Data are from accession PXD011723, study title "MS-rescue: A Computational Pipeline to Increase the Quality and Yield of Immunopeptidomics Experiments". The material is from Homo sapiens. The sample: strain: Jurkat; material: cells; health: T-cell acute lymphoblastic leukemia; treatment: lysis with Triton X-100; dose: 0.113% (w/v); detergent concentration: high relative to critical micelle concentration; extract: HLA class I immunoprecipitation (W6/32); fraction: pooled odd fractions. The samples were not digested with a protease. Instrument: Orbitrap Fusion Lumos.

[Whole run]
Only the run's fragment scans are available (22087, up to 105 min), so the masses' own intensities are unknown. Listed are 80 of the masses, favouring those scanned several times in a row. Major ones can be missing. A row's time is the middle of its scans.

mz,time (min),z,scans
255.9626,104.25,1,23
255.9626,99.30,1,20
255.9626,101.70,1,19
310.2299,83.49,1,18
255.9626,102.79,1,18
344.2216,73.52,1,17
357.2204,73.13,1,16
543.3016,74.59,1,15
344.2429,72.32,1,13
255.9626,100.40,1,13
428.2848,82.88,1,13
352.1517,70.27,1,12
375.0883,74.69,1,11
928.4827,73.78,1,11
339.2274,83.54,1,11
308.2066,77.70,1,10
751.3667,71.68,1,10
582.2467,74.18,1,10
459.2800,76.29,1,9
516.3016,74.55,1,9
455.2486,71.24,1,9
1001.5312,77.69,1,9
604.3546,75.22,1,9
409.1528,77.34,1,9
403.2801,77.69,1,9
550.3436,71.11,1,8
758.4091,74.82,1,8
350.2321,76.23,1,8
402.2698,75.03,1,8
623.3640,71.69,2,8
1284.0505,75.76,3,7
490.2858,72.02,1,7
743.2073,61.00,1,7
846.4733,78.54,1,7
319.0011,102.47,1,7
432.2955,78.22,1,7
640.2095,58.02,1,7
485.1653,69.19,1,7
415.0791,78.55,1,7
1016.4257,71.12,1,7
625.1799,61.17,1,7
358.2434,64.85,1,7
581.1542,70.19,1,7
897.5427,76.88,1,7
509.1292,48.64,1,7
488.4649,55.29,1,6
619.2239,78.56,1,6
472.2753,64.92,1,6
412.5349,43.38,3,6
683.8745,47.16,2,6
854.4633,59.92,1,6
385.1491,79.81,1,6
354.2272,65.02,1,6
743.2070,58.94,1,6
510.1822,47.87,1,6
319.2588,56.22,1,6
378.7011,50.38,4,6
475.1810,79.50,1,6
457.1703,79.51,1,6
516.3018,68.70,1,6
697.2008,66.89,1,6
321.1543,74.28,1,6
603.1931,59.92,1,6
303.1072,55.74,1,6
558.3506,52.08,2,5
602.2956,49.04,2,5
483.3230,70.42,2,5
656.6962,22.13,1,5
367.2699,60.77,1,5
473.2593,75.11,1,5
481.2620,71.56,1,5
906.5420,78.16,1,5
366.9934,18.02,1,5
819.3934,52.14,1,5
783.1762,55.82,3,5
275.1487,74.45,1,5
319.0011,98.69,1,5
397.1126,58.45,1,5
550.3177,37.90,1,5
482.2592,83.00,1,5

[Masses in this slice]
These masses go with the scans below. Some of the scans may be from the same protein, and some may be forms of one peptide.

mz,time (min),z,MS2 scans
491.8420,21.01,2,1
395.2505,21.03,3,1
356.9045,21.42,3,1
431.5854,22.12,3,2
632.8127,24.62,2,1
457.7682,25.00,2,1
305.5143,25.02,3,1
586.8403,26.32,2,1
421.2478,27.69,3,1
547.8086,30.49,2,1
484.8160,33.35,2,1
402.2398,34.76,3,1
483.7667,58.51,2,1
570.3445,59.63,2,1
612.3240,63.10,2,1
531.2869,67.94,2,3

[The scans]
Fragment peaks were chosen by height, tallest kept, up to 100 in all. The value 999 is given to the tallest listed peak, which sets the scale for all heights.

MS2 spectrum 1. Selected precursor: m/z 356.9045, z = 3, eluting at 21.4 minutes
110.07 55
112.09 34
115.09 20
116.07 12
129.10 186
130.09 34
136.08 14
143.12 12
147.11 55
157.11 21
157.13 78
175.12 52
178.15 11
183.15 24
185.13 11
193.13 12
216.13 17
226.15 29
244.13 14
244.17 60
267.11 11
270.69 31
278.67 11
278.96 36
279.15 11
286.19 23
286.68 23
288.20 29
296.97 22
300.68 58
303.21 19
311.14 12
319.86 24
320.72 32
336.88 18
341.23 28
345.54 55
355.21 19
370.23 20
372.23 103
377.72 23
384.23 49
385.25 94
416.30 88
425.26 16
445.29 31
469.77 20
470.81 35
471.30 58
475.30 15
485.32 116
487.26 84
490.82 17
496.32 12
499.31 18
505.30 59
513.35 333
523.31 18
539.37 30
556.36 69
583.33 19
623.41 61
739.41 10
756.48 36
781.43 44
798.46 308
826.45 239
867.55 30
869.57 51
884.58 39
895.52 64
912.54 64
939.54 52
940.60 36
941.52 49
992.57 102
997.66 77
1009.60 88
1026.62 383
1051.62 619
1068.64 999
Ion assignments:
- 147.11: y1
- 303.21: y2
- 416.30: y3
- 513.35: y4
- 884.58: y7
- 997.66: y8
- 185.13: b2
- 341.23: b3
- 556.36: b5
- 129.10: y1-H2O
- 130.09: y1-NH3
- 286.19: y2-NH3
- 496.32: y4-NH3
- 867.55: y7-NH3
- 490.82: y8-NH3++
- 157.13: a2
- 112.09: Imm-R-NH3
Best match: AIRSKPLRK 0.99

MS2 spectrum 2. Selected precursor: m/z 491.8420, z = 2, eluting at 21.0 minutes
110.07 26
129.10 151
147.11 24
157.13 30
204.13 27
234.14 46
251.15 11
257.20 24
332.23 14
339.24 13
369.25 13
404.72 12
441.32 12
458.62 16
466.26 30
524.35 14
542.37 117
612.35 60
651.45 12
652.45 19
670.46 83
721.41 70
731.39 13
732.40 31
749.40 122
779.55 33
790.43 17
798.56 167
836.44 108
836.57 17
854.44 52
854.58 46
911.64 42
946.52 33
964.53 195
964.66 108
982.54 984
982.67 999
Ion assignments:
- 147.11: y1
- 204.13: y2
- 332.23: y3
- 542.37: y5
- 670.46: y6
- 798.56: y7
- 911.64: y8
- 441.32: b4
- 651.45: b6
- 779.55: b7
- 836.57: b8
- 129.10: y1-H2O
- 157.13: a2
- 982.67: parent
Best match: ALKKPIKGK 0.99

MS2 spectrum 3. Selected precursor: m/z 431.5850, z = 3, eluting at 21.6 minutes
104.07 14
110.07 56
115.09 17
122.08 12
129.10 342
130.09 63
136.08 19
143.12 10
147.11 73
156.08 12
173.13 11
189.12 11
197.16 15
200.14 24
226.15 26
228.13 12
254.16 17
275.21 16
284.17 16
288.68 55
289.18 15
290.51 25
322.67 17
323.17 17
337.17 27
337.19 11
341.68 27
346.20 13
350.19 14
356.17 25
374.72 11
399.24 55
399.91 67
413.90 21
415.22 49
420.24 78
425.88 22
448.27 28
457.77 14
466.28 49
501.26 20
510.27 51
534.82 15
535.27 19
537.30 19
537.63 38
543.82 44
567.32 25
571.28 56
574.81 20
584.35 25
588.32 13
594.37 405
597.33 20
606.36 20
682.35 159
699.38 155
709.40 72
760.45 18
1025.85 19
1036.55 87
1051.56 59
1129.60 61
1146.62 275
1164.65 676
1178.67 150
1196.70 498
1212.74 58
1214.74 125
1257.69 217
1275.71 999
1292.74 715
Ion assignments:
- 147.11: y1
- 275.21: y2
- 594.37: y4
- 709.40: y5
- 1051.56: y8
- 1164.65: y9
- 584.35: b5
- 699.38: b6
- 350.19: b6++
- 129.10: y1-H2O
- 130.09: y1-NH3
- 289.18: y4-NH3++
- 346.20: y5-H2O++
- 567.32: b5-NH3
- 284.17: b5-NH3++
- 682.35: b6-NH3
- 341.68: b6-NH3++
- 501.26: b8-NH3++
- 1129.60: b9-NH3
- 1292.74: parent
- 448.27: internal YRK
- 136.08: Imm-Y
Best match: KLRADDYRKK 0.99

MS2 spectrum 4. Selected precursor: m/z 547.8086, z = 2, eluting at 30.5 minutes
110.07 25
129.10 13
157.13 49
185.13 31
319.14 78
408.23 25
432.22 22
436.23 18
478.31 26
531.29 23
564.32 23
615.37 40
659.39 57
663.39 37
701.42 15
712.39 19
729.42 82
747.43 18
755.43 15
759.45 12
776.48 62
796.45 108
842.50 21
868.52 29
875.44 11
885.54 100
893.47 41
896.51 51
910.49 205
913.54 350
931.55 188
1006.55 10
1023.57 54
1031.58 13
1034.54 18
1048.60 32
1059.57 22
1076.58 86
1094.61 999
Ion assignments:
- 319.14: y2
- 432.22: y3
- 531.29: y4
- 659.39: y5
- 796.45: y6
- 910.49: y7
- 1023.57: y8
- 185.13: b2
- 436.23: b4
- 564.32: b5
- 663.39: b6
- 776.48: b7
- 913.54: b8
- 893.47: y7-NH3
- 1006.55: y8-NH3
- 759.45: b7-NH3
- 896.51: b8-NH3
- 157.13: a2
- 408.23: a4
- 885.54: a8
- 1094.61: parent
- 478.31: internal HKVL
- 110.07: Imm-H
Best match: ALNHKVLHY 0.99

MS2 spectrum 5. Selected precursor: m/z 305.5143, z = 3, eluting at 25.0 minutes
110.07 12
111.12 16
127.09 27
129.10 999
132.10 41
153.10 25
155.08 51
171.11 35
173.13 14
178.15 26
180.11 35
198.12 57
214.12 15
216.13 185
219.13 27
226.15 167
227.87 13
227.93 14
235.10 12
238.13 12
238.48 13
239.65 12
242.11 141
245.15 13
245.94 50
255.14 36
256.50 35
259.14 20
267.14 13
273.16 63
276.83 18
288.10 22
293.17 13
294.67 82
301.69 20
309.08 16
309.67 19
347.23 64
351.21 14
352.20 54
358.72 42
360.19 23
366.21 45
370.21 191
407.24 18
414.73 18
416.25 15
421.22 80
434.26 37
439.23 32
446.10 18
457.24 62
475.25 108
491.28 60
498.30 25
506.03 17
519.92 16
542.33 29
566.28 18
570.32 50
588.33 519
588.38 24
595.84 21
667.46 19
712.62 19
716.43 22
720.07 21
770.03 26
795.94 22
Ion assignments:
- 132.10: y1
- 219.13: y2
- 347.23: y3
- 434.26: y4
- 491.28: y5
- 588.33: y6
- 294.67: y6++
- 716.43: y7
- 358.72: y7++
- 407.24: y8++
- 416.25: y4-H2O
- 570.32: y6-H2O
- 171.11: a2
- 242.11: internal PGS
- 255.14: internal GSK-H2O
- 273.16: internal GSK
- 360.19: internal GSKS
- 370.21: internal KPGS
- 457.24: internal PGSKS
Best match: TPKPGSKSL 0.99

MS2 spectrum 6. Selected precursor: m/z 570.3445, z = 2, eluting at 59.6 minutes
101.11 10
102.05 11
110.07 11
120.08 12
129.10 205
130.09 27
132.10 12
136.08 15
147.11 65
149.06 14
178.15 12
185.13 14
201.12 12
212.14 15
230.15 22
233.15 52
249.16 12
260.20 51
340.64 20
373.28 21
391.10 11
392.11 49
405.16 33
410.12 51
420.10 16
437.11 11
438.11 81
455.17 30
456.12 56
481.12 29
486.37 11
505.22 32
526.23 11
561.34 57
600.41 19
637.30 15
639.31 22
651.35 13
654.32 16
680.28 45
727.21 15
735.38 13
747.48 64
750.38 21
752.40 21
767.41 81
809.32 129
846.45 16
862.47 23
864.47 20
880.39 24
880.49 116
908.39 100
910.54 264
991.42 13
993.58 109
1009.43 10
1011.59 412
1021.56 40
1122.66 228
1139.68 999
Ion assignments:
- 147.11: y1
- 260.20: y2
- 373.28: y3
- 486.37: y4
- 600.41: y5
- 747.48: y6
- 910.54: y7
- 1011.59: y8
- 230.15: b2
- 654.32: b5
- 767.41: b6
- 880.49: b7
- 993.58: b8
- 129.10: y1-H2O
- 130.09: y1-NH3
- 212.14: b2-H2O
- 637.30: b5-NH3
- 750.38: b6-NH3
- 101.11: a1
- 561.34: parent-H2O++
- 1139.68: parent
- 526.23: internal TYFN
- 120.08: Imm-F
- 136.08: Imm-Y
Best match: KTYFNILIK 0.99

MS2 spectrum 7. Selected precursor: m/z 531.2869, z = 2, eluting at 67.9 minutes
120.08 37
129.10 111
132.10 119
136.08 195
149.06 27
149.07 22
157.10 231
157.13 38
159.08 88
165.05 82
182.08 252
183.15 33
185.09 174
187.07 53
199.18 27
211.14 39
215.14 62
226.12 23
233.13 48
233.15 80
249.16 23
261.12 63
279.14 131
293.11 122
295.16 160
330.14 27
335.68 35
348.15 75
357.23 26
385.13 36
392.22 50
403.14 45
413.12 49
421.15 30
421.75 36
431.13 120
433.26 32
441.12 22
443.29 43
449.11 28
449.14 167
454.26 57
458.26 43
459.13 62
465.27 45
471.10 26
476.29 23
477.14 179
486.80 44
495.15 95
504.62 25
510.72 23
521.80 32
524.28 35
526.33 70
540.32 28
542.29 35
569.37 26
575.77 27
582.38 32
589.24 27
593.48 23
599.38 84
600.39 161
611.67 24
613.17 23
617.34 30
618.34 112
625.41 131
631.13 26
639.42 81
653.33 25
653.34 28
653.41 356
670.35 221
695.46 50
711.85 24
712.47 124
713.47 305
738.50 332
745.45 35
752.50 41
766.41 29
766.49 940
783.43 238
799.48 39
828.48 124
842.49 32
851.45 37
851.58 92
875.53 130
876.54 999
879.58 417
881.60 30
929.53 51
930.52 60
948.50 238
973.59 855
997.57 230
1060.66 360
Ion assignments: no assignments
Best match: unidentified

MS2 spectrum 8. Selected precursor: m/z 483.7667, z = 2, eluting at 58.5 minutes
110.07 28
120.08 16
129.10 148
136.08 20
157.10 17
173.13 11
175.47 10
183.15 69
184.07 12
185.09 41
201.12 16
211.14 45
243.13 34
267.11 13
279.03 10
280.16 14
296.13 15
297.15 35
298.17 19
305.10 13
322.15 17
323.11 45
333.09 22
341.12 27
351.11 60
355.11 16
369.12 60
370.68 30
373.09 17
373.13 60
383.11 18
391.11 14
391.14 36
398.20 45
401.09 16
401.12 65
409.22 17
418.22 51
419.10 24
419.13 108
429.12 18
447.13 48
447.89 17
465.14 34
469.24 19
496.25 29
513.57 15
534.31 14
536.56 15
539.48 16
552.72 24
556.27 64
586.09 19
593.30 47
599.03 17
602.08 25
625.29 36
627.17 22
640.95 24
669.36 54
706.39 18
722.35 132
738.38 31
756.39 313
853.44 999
Ion assignments:
- 398.20: y3
- 469.24: y4
- 556.27: y5
- 669.36: y6
- 756.39: y7
- 853.44: y8
- 211.14: b2
- 298.17: b3
- 706.39: b7
- 418.22: b8++
- 243.13: y2-H2O
- 738.38: y7-H2O
- 280.16: b3-H2O
- 409.22: b8-H2O++
- 183.15: a2
- 157.10: internal PS-CO
- 173.13: internal SL-CO
- 185.09: internal PS
- 201.12: internal SL
- 267.11: internal HE
- 296.13: internal SAH
- 593.30: internal PSLSAH
- 110.07: Imm-H
Best match: LPSLSAHEL 0.99

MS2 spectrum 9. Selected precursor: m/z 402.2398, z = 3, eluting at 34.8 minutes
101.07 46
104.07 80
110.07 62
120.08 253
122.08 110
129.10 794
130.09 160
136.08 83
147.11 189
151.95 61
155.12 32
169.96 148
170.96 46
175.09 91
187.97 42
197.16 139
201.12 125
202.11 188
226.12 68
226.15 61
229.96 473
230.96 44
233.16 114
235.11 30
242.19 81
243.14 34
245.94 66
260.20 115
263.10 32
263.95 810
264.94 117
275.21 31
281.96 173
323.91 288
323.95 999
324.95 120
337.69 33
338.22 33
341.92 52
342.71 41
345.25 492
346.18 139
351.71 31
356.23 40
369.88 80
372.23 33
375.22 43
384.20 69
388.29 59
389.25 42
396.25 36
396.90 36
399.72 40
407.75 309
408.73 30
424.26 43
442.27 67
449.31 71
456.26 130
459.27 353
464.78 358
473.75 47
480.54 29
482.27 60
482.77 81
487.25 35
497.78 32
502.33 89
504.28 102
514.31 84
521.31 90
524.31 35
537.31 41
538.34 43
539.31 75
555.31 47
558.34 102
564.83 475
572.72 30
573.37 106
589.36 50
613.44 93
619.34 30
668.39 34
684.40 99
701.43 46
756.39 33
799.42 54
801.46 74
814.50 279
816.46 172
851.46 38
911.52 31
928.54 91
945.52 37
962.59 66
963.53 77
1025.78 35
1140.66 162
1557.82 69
Ion assignments:
- 147.11: y1
- 260.20: y2
- 388.29: y3
- 502.33: y4
- 573.37: y5
- 701.43: y6
- 816.46: y7
- 408.73: y7++
- 963.53: y8
- 482.27: y8++
- 242.19: b2
- 389.25: b3
- 504.28: b4
- 945.52: b8
- 129.10: y1-H2O
- 130.09: y1-NH3
- 684.40: y6-NH3
- 342.71: y6-NH3++
- 473.75: y8-NH3++
- 372.23: b3-NH3
- 487.25: b4-NH3
- 101.07: Imm-Q
- 120.08: Imm-F
Best match: KLFDQANKLK 0.99

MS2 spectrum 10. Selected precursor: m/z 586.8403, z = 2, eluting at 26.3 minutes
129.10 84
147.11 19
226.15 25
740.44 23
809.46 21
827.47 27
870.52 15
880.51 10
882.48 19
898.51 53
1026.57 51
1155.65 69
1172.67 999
Ion assignments:
- 147.11: y1
- 740.44: b7
- 827.47: b8
- 898.51: b9
- 1026.57: b10
- 129.10: y1-H2O
- 809.46: b8-H2O
- 870.52: a9
- 1172.67: parent
Best match: RVLVNSASAQK 0.90

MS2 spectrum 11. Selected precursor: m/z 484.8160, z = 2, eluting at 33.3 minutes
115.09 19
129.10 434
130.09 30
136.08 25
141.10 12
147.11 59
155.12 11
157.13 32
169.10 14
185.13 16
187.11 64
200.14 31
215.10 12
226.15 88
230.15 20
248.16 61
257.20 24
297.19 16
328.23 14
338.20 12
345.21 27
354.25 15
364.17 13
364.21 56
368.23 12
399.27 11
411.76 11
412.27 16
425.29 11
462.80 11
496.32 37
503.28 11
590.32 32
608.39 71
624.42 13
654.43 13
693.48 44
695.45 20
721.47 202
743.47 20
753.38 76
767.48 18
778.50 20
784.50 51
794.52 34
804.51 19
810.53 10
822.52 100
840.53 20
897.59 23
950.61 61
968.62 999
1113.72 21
Ion assignments:
- 248.16: y2
- 345.21: y3
- 743.47: y7
- 840.53: y8
- 226.15: b2
- 354.25: b3
- 425.29: b4
- 496.32: b5
- 624.42: b6
- 721.47: b7
- 230.15: y2-H2O
- 822.52: y8-H2O
- 411.76: y8-H2O++
- 693.48: a7
- 968.62: parent
- 297.19: internal PKA
- 368.23: internal PKAA
- 399.27: internal KAAK
Best match: KPKAAKPKT 0.95
Probable second peptide in the scan: ALARPVLTK, 2+, precursor 484.82. Ions: y1 147.11, b2 185.13, b4 412.27, b6 608.39, y7 784.50, y8 897.59

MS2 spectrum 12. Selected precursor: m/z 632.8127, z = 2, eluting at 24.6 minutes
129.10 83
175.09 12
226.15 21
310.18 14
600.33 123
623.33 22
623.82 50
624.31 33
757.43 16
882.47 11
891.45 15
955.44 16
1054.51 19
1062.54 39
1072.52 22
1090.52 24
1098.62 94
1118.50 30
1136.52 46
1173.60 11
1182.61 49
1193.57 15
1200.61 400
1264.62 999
Ion assignments:
- 310.18: y2
- 1062.54: y8
- 1193.57: y9
- 955.44: b8
- 1118.50: b9
- 129.10: y1-H2O
- 891.45: b8-CH4SO
- 1054.51: b9-CH4SO
- 175.09: a2
- 1090.52: a9
- 1264.62: parent
Best match: AMYSRKAM(+15.99)YK 0.85

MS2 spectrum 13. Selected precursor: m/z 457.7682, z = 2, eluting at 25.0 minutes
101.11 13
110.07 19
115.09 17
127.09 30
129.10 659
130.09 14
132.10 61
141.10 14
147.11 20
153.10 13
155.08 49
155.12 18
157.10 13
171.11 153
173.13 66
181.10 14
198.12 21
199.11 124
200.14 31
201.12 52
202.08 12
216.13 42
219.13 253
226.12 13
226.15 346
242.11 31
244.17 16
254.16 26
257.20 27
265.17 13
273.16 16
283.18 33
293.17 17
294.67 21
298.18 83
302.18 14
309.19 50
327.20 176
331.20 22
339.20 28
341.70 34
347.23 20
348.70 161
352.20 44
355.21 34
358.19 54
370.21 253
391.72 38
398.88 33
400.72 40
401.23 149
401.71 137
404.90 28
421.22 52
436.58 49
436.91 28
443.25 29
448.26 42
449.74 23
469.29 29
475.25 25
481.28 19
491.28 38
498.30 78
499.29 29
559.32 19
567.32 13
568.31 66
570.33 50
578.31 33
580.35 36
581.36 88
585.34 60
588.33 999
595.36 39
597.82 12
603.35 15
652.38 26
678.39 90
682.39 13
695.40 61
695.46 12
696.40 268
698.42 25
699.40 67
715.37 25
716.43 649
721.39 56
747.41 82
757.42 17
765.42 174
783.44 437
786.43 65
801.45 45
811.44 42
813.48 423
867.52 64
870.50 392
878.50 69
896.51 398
The same neutral mass as scan 5, in a different charge state and at about the same time. Recurring here: scan 5's y1, y2, y3, y5, y6, y6++ and y7.
Ion assignments:
- 132.10: y1
- 219.13: y2
- 347.23: y3
- 491.28: y5
- 588.33: y6
- 294.67: y6++
- 716.43: y7
- 813.48: y8
- 199.11: b2
- 327.20: b3
- 481.28: b5
- 568.31: b6
- 696.40: b7
- 348.70: b7++
- 783.44: b8
- 201.12: y2-H2O
- 570.33: y6-H2O
- 698.42: y7-H2O
- 699.40: y7-NH3
- 181.10: b2-H2O
- 309.19: b3-H2O
- 678.39: b7-H2O
- 765.42: b8-H2O
- 171.11: a2
- 127.09: internal PG-CO
- 155.08: internal PG
- 198.12: internal SK-H2O
- 216.13: internal SK
- 226.15: internal PK
- 242.11: internal PGS
- 273.16: internal GSK
- 283.18: internal KPG
- 370.21: internal KPGS
- 595.36: internal PKPGSK
- 101.11: Imm-K
Best match: TPKPGSKSL 0.99

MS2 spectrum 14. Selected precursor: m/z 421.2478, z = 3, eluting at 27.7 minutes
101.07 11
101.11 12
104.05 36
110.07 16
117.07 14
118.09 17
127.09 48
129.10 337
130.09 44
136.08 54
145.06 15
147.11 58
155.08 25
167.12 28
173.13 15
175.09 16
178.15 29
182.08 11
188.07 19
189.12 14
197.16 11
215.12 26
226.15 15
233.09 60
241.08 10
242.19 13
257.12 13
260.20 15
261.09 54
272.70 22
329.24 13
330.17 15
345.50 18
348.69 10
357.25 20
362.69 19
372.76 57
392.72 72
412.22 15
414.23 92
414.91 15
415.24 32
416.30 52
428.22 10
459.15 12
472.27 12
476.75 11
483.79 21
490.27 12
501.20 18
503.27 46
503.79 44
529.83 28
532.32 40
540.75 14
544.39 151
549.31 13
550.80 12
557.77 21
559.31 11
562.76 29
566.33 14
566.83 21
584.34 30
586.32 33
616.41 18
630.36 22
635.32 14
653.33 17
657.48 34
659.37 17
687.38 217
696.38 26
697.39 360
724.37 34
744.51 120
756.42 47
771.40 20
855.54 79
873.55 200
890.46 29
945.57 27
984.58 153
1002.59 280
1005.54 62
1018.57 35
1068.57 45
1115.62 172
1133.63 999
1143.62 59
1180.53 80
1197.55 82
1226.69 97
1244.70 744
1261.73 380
Ion assignments:
- 147.11: y1
- 260.20: y2
- 416.30: y3
- 544.39: y4
- 272.70: y4++
- 657.48: y5
- 329.24: y5++
- 744.51: y6
- 372.76: y6++
- 873.55: y7
- 1002.59: y8
- 1133.63: y9
- 1115.62: b9
- 129.10: y1-H2O
- 130.09: y1-NH3
- 242.19: y2-H2O
- 855.54: y7-H2O
- 984.58: y8-H2O
- 501.20: b4-NH3
- 549.31: b9-H2O++
- 101.11: a1
- 415.24: parent-H2O+++
- 1261.73: parent
- 104.05: Imm-M
Best match: KMEESLKRLK 0.99

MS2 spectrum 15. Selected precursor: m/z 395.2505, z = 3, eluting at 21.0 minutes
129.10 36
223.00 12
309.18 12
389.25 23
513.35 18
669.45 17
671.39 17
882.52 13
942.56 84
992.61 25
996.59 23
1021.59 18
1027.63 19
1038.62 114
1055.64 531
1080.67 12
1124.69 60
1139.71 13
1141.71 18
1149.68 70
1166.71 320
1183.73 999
Ion assignments:
- 513.35: y4
- 669.45: y5
- 1027.63: y8
- 671.39: b5
- 129.10: y1-H2O
- 389.25: parent-H2O+++
- 1183.73: parent
Best match: RTKERPRLK 0.90

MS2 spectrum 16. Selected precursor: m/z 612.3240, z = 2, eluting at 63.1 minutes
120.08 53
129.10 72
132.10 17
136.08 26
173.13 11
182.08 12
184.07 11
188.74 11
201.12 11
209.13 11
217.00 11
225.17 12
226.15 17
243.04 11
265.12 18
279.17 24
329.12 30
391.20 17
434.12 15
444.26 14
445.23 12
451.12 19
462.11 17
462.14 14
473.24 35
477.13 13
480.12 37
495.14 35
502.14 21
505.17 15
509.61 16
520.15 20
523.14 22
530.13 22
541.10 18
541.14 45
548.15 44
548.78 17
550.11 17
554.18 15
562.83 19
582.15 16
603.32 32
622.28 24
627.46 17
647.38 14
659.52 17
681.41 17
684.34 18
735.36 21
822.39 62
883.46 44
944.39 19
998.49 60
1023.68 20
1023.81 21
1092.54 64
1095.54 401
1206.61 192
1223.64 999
Ion assignments:
- 132.10: y1
- 279.17: y2
- 681.41: y5
- 883.46: y7
- 998.49: y8
- 1095.54: y9
- 226.15: b2
- 473.24: b8++
- 1092.54: b9
- 209.13: b2-NH3
- 603.32: parent-H2O++
- 1223.64: parent
- 120.08: Imm-F
Best match: KPDSDRFVFL 0.99

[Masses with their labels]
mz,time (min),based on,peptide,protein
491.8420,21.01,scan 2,ALKKPIKGK,KMT5A
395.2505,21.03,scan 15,RTKERPRLK,SMG6
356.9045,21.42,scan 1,AIRSKPLRK,SMG6
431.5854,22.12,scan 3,KLRADDYRKK,UTP11
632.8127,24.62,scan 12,AMYSRKAM(+15.99)YK,RPL6
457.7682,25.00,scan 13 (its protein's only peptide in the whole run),TPKPGSKSL,RIMS3 (rests on one peptide)
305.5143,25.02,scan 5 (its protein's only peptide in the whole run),TPKPGSKSL,RIMS3 (rests on one peptide)
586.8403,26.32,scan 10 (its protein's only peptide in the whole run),RVLVNSASAQK,CLASP2 (rests on one peptide)
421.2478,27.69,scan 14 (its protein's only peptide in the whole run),KMEESLKRLK,COG2 (rests on one peptide)
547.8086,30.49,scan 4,ALNHKVLHY,ELMO2
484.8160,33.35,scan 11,KPKAAKPKT,H1-4
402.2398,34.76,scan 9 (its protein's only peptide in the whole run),KLFDQANKLK,TJP2 (rests on one peptide)
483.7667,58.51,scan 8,LPSLSAHEL,FRMD8
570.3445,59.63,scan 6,KTYFNILIK,NRDC
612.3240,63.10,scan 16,KPDSDRFVFL,CHD7 (or a close relative)
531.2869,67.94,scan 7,no label,-

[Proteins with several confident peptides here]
- Scans 1 and 15: 2 peptides of Telomerase-binding protein EST1A (SMG6, Q86US8). These scans cover residues 285-293 and 708-716 of its 1419 residues.